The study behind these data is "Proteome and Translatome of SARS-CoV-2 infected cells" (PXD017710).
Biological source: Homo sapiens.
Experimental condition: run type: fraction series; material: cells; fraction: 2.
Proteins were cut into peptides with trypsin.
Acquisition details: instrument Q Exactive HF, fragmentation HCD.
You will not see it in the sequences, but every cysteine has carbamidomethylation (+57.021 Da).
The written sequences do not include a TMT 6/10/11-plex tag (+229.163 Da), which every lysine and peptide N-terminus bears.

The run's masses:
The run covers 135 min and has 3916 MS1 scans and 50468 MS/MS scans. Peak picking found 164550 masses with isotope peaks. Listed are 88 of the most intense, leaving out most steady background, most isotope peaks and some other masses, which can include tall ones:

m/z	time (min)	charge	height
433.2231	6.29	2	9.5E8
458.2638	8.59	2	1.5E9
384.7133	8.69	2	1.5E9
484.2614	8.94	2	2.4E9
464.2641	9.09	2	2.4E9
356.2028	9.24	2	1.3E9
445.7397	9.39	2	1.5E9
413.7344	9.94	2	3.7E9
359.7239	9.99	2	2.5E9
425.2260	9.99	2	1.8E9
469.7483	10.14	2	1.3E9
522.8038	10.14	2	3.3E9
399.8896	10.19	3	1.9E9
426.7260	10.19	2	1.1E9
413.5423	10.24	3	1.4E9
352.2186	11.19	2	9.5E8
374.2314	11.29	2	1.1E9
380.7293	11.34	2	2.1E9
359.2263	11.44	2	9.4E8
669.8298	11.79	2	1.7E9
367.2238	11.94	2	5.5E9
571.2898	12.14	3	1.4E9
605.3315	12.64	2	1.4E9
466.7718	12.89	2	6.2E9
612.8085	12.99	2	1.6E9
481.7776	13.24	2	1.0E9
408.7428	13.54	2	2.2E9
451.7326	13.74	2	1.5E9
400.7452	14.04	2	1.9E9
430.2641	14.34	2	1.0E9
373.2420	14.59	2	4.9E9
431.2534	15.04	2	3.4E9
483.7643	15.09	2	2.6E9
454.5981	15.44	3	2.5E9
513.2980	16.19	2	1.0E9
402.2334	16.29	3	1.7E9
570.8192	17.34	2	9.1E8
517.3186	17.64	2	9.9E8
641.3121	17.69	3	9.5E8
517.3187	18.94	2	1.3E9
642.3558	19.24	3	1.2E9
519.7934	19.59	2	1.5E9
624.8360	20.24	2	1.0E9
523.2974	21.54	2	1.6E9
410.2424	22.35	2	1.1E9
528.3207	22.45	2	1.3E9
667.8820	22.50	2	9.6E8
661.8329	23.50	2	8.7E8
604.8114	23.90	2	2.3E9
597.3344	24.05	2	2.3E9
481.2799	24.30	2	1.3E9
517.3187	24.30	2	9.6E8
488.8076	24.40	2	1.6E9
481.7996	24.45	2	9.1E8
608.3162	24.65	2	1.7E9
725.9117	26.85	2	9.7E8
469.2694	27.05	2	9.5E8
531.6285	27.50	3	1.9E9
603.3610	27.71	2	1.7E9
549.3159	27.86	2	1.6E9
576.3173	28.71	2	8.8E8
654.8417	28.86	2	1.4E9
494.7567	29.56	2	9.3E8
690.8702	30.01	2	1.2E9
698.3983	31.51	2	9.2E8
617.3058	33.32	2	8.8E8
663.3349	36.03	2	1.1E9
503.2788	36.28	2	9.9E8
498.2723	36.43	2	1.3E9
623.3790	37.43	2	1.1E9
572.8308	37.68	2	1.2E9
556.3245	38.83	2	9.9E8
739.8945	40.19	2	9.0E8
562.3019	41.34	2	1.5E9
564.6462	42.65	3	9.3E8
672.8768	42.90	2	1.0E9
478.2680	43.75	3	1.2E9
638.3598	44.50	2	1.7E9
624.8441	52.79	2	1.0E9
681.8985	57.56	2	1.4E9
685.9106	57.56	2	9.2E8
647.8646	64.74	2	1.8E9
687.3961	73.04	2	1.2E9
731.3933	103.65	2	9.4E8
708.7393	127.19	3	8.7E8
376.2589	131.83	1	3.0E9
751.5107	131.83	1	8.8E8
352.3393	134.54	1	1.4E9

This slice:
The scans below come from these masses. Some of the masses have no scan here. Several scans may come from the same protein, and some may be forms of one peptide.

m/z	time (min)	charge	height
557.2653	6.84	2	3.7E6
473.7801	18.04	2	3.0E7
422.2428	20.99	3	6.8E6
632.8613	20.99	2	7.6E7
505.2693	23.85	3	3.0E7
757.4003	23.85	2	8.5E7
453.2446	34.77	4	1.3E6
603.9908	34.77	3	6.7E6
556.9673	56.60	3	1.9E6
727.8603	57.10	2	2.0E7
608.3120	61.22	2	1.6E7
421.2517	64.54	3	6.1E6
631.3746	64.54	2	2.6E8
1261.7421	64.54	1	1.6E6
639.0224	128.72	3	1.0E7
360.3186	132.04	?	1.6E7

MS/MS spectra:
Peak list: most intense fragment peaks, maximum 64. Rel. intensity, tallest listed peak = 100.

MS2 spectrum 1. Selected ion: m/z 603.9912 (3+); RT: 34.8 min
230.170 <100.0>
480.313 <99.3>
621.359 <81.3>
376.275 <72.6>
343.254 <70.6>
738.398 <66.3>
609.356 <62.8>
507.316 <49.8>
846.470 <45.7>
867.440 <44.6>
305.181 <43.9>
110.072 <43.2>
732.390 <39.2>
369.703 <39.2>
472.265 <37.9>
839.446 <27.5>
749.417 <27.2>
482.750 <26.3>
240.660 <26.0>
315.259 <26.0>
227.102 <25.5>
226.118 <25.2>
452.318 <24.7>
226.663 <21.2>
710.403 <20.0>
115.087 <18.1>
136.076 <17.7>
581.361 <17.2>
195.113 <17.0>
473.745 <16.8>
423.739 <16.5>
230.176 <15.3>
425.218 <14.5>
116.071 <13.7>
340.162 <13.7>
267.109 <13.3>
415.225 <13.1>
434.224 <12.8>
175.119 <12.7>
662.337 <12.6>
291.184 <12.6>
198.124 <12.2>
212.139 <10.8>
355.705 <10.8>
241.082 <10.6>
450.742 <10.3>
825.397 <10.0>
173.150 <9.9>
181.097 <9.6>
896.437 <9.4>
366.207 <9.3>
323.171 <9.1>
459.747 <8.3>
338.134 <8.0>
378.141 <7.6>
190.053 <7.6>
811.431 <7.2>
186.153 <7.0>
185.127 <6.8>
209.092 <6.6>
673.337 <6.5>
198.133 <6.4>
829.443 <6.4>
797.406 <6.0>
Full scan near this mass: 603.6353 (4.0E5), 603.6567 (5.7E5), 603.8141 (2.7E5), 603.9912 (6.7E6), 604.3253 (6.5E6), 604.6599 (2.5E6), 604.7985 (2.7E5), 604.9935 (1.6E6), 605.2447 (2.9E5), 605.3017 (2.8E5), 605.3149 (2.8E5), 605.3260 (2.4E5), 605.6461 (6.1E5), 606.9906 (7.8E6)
Peptide: LHEEEPPQNMK
Assignment confidence: 0.99
Source protein: Eukaryotic translation initiation factor 2A (EIF2A, Q9BY44)
Peak assignments:
Imm-H: 110.072
internal PP: 195.113
internal PQ-CO: 198.124
internal EP-H2O: 209.092
internal PQ: 226.118
internal EP: 227.102
tag ion: 230.170
b2++: 240.660
internal HE: 267.109
b3++: 305.181
a1: 315.259
internal PPQ: 323.171
internal PQN: 340.162
b1: 343.254
b4++: 369.703
y1: 376.275
y5-NH3++: 415.225
y5++: 423.739
b5-H2O++: 425.218
b5++: 434.224
a2: 452.318
y6++: 472.265
b6-H2O++: 473.745
b2: 480.313
b6++: 482.750
y2: 507.316
a3: 581.361
b3: 609.356
y3: 621.359
a4: 710.403
y4-NH3: 732.390
b4: 738.398
y4: 749.417
y5-NH3: 829.443
a5: 839.446
y5: 846.470
b5: 867.440

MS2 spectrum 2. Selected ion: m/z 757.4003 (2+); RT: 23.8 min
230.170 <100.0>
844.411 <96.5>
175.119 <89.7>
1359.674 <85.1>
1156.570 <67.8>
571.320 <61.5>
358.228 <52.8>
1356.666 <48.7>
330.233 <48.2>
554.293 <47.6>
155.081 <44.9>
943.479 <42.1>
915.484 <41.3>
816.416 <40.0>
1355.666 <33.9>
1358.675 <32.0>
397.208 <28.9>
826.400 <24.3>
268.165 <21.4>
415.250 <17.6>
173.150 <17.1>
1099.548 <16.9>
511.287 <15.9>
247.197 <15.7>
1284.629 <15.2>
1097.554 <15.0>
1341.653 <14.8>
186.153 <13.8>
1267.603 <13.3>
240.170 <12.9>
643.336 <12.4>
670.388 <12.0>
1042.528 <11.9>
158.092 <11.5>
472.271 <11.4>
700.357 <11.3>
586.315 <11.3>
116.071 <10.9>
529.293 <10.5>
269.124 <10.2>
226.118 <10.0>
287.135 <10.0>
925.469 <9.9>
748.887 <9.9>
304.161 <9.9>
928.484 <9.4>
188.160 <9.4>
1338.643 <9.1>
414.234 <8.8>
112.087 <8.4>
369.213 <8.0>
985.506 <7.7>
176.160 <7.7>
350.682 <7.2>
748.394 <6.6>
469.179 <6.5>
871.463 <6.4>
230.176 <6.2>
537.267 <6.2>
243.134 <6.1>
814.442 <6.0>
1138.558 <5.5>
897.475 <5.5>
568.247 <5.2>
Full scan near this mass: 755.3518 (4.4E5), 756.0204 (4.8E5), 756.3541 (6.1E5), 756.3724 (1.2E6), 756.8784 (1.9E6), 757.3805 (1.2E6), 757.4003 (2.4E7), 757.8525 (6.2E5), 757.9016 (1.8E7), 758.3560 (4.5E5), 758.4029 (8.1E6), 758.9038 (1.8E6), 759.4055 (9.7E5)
Peptide: QGGGGGGGSVPGIER
Assignment confidence: 0.99
Source protein: Heterogeneous nuclear ribonucleoprotein M (HNRNPM, P52272)
Peak assignments:
Imm-R-NH3: 112.087
internal PG: 155.081
y1-NH3: 158.092
y1: 175.119
tag ion: 230.170
internal IE: 243.134
internal PGI: 268.165
y2-NH3: 287.135
y2: 304.161
a1: 330.233
b1: 358.228
internal PGIE: 397.208
b2: 415.250
b3: 472.271
b4-H2O: 511.287
b4: 529.293
y5-NH3: 554.293
y5: 571.320
b5: 586.315
b6: 643.336
y6: 670.388
b7: 700.357
parent-H2O++: 748.394
parent-NH3++: 748.887
y8: 814.442
a9: 816.416
b9-H2O: 826.400
b9: 844.411
y9: 871.463
a10: 915.484
b10-H2O: 925.469
y10: 928.484
b10: 943.479
y11: 985.506
y12: 1042.528
b12: 1097.554
y13: 1099.548
y14-H2O: 1138.558
y14: 1156.570

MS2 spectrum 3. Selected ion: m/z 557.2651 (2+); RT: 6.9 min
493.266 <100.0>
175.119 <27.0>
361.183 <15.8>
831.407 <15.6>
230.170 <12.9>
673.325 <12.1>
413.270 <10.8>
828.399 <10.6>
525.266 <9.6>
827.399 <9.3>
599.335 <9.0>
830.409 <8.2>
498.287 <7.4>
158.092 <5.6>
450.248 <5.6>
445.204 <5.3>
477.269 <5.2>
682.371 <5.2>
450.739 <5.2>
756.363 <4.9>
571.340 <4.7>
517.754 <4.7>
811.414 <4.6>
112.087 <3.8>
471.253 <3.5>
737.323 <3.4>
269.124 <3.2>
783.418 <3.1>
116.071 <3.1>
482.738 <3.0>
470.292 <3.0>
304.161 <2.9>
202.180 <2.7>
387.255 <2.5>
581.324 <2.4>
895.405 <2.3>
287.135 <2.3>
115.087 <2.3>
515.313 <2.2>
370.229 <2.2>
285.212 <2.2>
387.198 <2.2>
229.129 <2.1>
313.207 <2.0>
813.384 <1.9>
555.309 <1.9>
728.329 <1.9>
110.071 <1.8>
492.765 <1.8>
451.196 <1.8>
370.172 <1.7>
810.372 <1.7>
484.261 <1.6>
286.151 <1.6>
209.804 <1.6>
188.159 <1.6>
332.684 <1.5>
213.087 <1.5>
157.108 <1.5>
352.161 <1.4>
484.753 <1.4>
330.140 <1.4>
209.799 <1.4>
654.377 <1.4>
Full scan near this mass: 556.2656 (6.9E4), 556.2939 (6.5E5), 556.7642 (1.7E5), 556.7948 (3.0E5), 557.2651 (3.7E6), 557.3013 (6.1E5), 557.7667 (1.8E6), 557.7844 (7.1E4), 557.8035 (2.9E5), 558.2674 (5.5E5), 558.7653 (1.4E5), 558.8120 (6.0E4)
Peptide: M[Oxidation]GQTM[Oxidation]ER
Assignment confidence: 0.90
Source protein: Heterogeneous nuclear ribonucleoprotein M (HNRNPM, P52272)
Peak assignments:
Imm-R-NH3: 112.087
y1-H2O: 157.108
y1-NH3: 158.092
y1: 175.119
tag ion: 230.170
y2-H2O: 286.151
y2-NH3: 287.135
y2: 304.161
b2-CH4SO: 370.229
y3-CH4SO: 387.198
y3: 451.196
b3-CH4SO: 498.287
parent-CH4SO++: 525.266
b4-CH4SO: 599.335
y6-CH4SO: 673.325
y6: 737.323
b5: 810.372

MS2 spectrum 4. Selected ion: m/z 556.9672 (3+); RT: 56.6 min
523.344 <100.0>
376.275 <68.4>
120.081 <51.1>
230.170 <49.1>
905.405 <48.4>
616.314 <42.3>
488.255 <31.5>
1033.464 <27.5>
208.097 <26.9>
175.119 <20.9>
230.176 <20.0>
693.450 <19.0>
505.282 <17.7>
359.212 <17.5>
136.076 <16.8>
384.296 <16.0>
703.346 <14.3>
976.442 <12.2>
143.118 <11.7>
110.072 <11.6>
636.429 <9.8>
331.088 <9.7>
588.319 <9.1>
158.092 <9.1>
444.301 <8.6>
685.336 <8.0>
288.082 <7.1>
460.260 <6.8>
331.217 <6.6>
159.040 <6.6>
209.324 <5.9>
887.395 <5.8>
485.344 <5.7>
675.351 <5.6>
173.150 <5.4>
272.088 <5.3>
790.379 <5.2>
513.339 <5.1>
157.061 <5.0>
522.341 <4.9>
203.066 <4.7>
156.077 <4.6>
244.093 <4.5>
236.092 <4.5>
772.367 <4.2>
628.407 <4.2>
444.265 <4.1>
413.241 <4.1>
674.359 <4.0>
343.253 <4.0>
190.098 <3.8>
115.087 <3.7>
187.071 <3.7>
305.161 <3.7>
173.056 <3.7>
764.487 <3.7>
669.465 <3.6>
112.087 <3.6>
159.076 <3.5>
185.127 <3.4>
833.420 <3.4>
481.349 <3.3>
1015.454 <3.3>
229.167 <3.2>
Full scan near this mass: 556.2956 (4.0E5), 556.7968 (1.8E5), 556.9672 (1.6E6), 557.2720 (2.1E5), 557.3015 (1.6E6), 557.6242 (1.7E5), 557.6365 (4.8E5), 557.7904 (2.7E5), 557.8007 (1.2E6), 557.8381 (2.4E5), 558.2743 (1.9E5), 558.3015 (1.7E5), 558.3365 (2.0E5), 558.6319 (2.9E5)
Peptide: EEQSSDAGLFK
Assignment confidence: 0.99
Source protein: RNA-binding protein 6 (RBM6, P78332)
Peak assignments:
Imm-F: 120.081
internal DA-CO: 159.076
internal DA: 187.071
internal SD: 203.066
tag ion: 230.170
internal DAG: 244.093
a1: 331.217
b1: 359.212
y1: 376.275
a2: 460.260
b2: 488.255
y2: 523.344
a3: 588.319
b3: 616.314
y3: 636.429
a4: 675.351
b4-H2O: 685.336
y4: 693.450
b4: 703.346
y5: 764.487
b5-H2O: 772.367
b5: 790.379
b6-H2O: 887.395
b6: 905.405
b7: 976.442
b8-H2O: 1015.454
b8: 1033.464

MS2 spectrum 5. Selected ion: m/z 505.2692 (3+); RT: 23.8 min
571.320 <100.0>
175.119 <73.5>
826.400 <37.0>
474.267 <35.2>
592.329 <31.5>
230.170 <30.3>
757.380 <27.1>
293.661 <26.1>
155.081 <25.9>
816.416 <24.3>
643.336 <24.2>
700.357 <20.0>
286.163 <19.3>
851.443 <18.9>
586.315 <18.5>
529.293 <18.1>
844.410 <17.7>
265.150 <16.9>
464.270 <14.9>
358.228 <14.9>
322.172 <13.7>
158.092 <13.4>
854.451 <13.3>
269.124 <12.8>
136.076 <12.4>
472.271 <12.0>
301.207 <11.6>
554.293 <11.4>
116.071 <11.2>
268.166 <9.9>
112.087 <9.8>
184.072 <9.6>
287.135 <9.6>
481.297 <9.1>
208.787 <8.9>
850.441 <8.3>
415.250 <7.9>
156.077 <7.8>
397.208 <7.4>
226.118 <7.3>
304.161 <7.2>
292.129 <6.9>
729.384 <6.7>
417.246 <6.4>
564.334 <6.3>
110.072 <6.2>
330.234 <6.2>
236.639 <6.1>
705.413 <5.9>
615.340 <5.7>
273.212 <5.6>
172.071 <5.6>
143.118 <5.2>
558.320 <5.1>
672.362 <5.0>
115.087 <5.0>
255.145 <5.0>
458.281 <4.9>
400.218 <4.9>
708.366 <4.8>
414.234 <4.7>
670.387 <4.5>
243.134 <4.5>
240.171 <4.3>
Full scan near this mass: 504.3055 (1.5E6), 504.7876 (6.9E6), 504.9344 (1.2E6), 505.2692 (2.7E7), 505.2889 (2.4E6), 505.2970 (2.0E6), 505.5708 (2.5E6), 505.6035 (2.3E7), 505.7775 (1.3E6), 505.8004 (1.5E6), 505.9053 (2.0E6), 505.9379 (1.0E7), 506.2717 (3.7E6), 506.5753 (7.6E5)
Same neutral mass as scan 2, at another charge and at about the same time. Shared peaks include that scan's b5, b6, b7, b9, y1, y2, y5 and y6.
Peptide: QGGGGGGGSVPGIER
Assignment confidence: 0.99
Source protein: Heterogeneous nuclear ribonucleoprotein M (HNRNPM, P52272)
Peak assignments:
Imm-R-NH3: 112.087
internal PG: 155.081
y1-NH3: 158.092
internal GGG: 172.071
y1: 175.119
tag ion: 230.170
internal IE: 243.134
internal PGI: 268.166
y5++: 286.163
y2-NH3: 287.135
y2: 304.161
a1: 330.234
b1: 358.228
internal PGIE: 397.208
y3-NH3: 400.218
b2: 415.250
y3: 417.246
b3: 472.271
y4: 474.267
b4: 529.293
y5-NH3: 554.293
a5: 558.320
y5: 571.320
b5: 586.315
a6: 615.340
b6: 643.336
y6: 670.387
a7: 672.362
b7: 700.357
a8: 729.384
b8: 757.380
a9: 816.416
b9-H2O: 826.400
b9: 844.410

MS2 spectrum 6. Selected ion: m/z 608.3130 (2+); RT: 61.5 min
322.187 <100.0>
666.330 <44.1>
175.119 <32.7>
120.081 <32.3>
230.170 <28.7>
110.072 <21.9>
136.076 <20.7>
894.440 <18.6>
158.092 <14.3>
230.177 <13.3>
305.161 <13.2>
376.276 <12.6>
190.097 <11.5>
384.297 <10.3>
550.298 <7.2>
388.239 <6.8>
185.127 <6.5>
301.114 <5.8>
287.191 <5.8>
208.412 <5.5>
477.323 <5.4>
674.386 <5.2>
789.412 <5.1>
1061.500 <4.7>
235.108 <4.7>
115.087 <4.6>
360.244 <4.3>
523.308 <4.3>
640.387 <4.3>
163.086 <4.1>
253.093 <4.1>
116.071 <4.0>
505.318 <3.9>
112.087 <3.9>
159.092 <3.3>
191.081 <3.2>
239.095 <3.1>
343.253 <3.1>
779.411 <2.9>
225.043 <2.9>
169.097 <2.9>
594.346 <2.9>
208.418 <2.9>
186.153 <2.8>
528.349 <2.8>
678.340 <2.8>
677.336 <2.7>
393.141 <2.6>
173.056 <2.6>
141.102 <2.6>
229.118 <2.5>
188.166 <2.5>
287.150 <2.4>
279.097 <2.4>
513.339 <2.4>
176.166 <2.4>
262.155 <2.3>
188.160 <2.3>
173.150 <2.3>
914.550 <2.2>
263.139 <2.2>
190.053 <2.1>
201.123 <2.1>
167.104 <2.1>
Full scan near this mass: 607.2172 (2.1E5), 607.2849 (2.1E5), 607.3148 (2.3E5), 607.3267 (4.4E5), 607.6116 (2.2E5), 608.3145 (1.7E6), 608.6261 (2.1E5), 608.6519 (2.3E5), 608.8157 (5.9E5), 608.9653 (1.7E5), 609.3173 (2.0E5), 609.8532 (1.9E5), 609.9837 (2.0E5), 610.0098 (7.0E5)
Peptide: GTYDLDFR
Assignment confidence: 0.99
Source protein: RNA-binding protein 6 (RBM6, P78332)
Peak assignments:
Imm-R-NH3: 112.087
Imm-F: 120.081
Imm-Y: 136.076
y1-NH3: 158.092
y1: 175.119
internal DL-CO: 201.123
internal DL: 229.118
tag ion: 230.170
internal YD: 279.097
b1: 287.191
y2-NH3: 305.161
y2: 322.187
a2: 360.244
b2: 388.239
a3: 523.308
y4: 550.298
b4: 666.330
b5: 779.411
b6: 894.440

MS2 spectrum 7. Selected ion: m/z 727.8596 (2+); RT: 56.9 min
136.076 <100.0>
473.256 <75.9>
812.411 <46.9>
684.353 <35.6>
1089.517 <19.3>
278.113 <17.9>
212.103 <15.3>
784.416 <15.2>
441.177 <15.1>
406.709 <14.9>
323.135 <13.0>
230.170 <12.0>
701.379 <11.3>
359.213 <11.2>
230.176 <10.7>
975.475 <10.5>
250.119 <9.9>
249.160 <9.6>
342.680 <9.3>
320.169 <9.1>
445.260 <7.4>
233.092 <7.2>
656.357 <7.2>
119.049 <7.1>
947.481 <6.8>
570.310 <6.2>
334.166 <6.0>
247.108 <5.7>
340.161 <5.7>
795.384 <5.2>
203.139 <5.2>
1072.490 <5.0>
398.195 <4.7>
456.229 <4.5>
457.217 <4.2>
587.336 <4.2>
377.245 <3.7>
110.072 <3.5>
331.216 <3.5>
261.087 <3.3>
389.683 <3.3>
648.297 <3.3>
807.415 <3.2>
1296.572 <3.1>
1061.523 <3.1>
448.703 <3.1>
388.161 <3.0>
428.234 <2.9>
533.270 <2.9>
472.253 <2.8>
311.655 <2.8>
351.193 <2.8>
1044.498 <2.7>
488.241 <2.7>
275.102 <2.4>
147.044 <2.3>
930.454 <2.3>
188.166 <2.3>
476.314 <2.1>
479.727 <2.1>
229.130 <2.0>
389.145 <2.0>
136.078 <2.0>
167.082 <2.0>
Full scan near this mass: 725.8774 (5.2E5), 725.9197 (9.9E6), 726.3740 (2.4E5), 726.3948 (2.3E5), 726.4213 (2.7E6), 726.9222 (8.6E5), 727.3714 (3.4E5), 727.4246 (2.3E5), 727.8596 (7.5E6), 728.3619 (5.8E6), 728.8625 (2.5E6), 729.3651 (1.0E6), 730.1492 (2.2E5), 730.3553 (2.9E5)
Peptide: ENPNQYNYIA
Assignment confidence: 0.99
Source protein: Cullin-4B (CUL4B, Q13620)
Peak assignments:
Imm-Y: 136.076
y2: 203.139
internal NP: 212.103
tag ion: 230.170
internal YN-CO: 250.119
internal YN: 278.113
a1: 331.216
internal PNQ: 340.161
b1: 359.213
internal YNY: 441.177
a2: 445.260
b2-NH3: 456.229
b2: 473.256
b3: 570.310
a4: 656.357
b4: 684.353
a5: 784.416
b5-NH3: 795.384
b5: 812.411
a6: 947.481
b6: 975.475
a7: 1061.523
b7-NH3: 1072.490
b7: 1089.517

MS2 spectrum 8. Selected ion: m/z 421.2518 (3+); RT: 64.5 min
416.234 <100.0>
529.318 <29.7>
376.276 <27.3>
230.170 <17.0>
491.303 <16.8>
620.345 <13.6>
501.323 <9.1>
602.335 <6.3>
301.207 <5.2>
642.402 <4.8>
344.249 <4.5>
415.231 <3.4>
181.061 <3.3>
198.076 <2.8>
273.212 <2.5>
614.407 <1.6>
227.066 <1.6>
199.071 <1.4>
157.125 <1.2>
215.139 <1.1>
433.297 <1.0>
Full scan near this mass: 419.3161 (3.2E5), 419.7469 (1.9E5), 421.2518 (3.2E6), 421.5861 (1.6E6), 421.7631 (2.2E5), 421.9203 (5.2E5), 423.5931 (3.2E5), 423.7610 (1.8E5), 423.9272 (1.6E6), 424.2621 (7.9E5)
Peptide: ADILEDK
Assignment confidence: 0.99
Source protein: Heterogeneous nuclear ribonucleoprotein M (HNRNPM, P52272)
Peak assignments:
tag ion: 230.170
a1: 273.212
b1: 301.207
y1: 376.276
b2: 416.234
y2: 491.303
a3: 501.323
b3: 529.318
y3-H2O: 602.335
a4: 614.407
y3: 620.345
b4: 642.402

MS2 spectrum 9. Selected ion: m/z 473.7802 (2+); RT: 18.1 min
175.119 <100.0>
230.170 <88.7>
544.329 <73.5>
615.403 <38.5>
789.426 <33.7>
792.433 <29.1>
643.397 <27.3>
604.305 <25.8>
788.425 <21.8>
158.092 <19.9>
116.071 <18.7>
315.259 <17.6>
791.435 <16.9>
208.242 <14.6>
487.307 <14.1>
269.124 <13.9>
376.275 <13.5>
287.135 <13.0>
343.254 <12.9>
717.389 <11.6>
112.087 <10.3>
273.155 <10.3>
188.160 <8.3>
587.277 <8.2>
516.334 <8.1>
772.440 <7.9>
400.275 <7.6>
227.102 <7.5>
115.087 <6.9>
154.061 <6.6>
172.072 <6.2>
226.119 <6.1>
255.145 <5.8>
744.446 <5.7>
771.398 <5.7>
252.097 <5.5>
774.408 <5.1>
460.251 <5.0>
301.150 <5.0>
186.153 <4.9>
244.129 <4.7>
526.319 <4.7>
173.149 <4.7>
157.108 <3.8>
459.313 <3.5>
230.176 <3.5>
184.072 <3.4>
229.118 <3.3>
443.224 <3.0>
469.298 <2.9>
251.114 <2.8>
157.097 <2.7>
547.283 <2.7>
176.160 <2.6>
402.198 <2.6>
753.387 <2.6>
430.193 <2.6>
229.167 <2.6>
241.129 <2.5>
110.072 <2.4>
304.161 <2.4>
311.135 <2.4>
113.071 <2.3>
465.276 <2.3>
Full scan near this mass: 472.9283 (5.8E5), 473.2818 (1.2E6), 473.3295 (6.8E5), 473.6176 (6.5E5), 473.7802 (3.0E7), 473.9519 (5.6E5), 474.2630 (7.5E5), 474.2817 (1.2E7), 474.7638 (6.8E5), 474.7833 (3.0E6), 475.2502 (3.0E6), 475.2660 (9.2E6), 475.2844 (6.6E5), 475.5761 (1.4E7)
Peptide: IGSGVER
Assignment confidence: 0.99
Source protein: Heterogeneous nuclear ribonucleoprotein M (HNRNPM, P52272)
Peak assignments:
Imm-R-NH3: 112.087
internal GV: 157.097
y1-H2O: 157.108
y1-NH3: 158.092
y1: 175.119
internal SGV-H2O: 226.119
internal VE: 229.118
tag ion: 230.170
internal SGV: 244.129
y2-NH3: 287.135
internal GSGV: 301.150
y2: 304.161
a1: 315.259
b1: 343.254
b2: 400.275
y4-NH3: 443.224
a3: 459.313
y4: 460.251
b3-H2O: 469.298
b3: 487.307
a4: 516.334
b4-H2O: 526.319
b4: 544.329
y5: 547.283
y6-NH3: 587.277
y6: 604.305
a5: 615.403
b5: 643.397
a6: 744.446
b6: 772.440

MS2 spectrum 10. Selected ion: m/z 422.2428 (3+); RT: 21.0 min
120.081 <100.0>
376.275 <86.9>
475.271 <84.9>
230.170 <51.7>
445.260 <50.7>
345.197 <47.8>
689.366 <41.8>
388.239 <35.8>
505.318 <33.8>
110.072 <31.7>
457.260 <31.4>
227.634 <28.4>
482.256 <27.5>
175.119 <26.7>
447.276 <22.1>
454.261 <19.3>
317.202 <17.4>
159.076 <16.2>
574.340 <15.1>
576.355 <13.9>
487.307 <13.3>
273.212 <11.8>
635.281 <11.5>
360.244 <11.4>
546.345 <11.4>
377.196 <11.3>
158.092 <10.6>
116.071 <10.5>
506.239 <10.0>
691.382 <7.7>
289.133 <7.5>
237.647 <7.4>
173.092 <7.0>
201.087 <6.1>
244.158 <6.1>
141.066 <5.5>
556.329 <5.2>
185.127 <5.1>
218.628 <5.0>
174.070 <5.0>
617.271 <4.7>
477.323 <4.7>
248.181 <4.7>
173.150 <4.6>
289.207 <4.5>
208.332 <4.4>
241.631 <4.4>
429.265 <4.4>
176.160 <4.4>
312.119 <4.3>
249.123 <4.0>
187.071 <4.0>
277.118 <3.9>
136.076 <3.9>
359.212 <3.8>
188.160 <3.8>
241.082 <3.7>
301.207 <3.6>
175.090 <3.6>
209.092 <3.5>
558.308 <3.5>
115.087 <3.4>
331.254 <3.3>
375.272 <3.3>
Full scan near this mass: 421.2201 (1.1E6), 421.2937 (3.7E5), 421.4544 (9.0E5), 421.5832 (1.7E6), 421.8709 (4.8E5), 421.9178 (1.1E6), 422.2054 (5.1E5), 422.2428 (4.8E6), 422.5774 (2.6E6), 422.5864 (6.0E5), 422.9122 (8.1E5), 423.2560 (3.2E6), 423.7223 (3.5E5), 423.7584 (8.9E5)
Peptide: SASVDAEK
Assignment confidence: 0.99
Source protein: Cullin-4B (CUL4B, Q13620) (or a close relative)
Peak assignments:
internal AS-H2O: 141.066
internal AS: 159.076
internal AE-CO: 173.092
internal DA: 187.071
internal AE: 201.087
tag ion: 230.170
y2-H2O++: 244.158
a1: 289.207
b1: 317.202
a2: 360.244
y1: 376.275
b2: 388.239
a3: 447.276
b3-H2O: 457.260
b3: 475.271
y2-H2O: 487.307
y2: 505.318
a4: 546.345
b4-H2O: 556.329
b4: 574.340
y3: 576.355
b5: 689.366
y4: 691.382

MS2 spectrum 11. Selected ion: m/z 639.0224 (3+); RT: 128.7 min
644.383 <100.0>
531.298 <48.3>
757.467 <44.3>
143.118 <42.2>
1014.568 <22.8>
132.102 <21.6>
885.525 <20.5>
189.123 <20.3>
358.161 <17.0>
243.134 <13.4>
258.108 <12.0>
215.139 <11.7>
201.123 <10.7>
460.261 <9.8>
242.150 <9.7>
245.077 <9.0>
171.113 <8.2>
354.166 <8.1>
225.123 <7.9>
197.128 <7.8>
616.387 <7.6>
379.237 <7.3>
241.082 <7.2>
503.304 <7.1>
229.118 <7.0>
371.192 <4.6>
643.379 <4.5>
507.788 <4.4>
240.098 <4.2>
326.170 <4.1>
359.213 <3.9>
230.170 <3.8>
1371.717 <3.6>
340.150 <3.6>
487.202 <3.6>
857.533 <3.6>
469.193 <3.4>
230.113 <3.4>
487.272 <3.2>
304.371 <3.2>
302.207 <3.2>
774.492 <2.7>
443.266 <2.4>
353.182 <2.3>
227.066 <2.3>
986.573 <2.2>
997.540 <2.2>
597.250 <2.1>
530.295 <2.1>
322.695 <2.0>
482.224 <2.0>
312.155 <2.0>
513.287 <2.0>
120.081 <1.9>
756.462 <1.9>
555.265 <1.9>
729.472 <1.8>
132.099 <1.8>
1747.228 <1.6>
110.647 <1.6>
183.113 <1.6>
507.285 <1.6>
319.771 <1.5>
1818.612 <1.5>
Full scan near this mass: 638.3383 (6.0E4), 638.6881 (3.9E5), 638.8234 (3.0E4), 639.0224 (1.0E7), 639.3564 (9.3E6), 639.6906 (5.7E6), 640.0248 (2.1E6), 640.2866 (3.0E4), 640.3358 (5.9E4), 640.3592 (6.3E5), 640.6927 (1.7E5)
Peptide: ETALLQELEDLELGI
Assignment confidence: 0.99
Source protein: Eukaryotic translation initiation factor 2A (EIF2A, Q9BY44)
Peak assignments:
y1: 132.102
y2-H2O: 171.113
y2: 189.123
internal DL-CO: 201.123
internal EL-CO: 215.139
internal EL-H2O: 225.123
internal ED-H2O: 227.066
internal DL: 229.118
internal QE-CO: 230.113
tag ion: 230.170
internal QE-H2O: 240.098
internal LQ: 242.150
internal EL: 243.134
internal ED: 245.077
internal QE: 258.108
y3: 302.207
internal LED-H2O: 340.150
internal LQE-H2O: 353.182
internal LED: 358.161
b1: 359.213
internal LQE: 371.192
b2: 460.261
internal ELED: 487.202
a3: 503.304
b3-H2O: 513.287
b3: 531.298
a4: 616.387
b4: 644.383
a5: 729.472
b5: 757.467
a6: 857.533
b6: 885.525
a7: 986.573
b7-NH3: 997.540
b7: 1014.568
b10: 1371.717

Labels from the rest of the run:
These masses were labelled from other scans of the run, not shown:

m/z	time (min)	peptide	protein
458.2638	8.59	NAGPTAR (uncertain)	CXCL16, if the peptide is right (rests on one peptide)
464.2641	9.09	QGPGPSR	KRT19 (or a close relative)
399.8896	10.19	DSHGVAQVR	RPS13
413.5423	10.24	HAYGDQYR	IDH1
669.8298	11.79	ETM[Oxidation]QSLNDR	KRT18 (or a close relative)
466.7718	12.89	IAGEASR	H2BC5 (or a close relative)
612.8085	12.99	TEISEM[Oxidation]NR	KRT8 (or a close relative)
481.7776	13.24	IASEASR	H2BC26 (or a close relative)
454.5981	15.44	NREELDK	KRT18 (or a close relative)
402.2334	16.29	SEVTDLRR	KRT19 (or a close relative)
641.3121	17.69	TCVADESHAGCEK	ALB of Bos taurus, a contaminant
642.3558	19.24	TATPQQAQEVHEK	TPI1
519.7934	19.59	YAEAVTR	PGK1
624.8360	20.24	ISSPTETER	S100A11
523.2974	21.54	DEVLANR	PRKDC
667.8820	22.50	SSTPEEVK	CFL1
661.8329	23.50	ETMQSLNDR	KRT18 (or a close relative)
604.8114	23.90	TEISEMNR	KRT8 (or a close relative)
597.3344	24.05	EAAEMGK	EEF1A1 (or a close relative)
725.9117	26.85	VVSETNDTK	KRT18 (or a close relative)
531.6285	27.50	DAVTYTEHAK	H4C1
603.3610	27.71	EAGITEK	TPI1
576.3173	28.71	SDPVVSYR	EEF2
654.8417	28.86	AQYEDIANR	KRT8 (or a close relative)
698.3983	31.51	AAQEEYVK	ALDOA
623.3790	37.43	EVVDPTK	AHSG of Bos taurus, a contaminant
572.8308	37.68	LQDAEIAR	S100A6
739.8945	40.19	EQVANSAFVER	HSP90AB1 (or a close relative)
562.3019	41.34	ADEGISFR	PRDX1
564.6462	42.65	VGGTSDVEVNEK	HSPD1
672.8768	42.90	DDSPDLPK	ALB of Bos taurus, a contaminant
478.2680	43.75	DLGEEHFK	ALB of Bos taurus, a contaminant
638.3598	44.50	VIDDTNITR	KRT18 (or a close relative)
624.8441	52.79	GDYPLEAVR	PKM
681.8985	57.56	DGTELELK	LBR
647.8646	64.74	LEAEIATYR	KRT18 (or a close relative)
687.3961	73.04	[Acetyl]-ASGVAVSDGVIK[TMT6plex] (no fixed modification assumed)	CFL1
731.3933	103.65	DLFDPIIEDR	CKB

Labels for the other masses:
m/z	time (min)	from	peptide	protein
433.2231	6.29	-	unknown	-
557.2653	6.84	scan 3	M[Oxidation]GQTM[Oxidation]ER	HNRNPM
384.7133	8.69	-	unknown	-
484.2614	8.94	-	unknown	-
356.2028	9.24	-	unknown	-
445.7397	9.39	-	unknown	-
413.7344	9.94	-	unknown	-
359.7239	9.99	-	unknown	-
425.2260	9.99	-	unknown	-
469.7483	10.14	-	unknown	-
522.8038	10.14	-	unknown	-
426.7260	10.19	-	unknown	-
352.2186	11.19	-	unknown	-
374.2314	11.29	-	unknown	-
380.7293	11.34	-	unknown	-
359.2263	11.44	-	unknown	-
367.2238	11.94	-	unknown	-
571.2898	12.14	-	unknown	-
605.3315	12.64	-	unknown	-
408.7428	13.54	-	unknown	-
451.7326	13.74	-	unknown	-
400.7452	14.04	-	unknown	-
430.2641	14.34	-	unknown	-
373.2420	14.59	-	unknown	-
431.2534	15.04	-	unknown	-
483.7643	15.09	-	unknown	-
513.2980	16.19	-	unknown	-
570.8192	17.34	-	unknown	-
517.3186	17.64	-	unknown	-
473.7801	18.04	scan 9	IGSGVER	HNRNPM
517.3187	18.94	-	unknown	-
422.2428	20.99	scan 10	SASVDAEK	CUL4B (or a close relative)
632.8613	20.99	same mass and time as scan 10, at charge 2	SASVDAEK	CUL4B (or a close relative)
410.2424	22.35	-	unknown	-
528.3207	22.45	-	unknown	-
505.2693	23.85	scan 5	QGGGGGGGSVPGIER	HNRNPM
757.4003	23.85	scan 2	QGGGGGGGSVPGIER	HNRNPM
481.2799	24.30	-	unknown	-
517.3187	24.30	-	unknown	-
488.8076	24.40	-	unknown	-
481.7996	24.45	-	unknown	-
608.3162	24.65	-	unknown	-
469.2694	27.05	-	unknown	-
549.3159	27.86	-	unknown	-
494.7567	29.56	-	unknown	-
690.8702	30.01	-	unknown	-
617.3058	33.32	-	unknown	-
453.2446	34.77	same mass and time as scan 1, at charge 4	LHEEEPPQNMK	EIF2A
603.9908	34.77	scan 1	LHEEEPPQNMK	EIF2A
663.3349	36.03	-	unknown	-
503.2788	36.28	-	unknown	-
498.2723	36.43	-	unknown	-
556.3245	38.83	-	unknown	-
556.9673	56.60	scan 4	EEQSSDAGLFK	RBM6
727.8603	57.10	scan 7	ENPNQYNYIA	CUL4B
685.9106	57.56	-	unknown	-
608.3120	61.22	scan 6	GTYDLDFR	RBM6
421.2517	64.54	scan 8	ADILEDK	HNRNPM
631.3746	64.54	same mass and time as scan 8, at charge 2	ADILEDK	HNRNPM
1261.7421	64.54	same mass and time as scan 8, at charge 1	ADILEDK	HNRNPM
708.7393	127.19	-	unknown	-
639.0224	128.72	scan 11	ETALLQELEDLELGI	EIF2A
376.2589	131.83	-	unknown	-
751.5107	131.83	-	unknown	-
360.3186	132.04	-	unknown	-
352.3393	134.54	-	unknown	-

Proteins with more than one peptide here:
- Scans 1 and 11: 2 peptides of Eukaryotic translation initiation factor 2A (EIF2A, Q9BY44). These scans cover residues 461-471 and 571-585 of its 585 residues.
- Scans 2, 3, 5, 8 and 9: 4 peptides of Heterogeneous nuclear ribonucleoprotein M (HNRNPM, P52272). These scans cover residues 233-239, 389-403 and 472-485 of its 730 residues.
- Scans 4 and 6: 2 peptides of RNA-binding protein 6 (RBM6, P78332). These scans cover residues 179-186 and 376-386 of its 1123 residues.
- Scans 7 and 10: 2 peptides of Cullin-4B (CUL4B, Q13620). These scans cover residues 620-627 and 904-913 of its 913 residues. 1 of the peptides could also come from a close relative.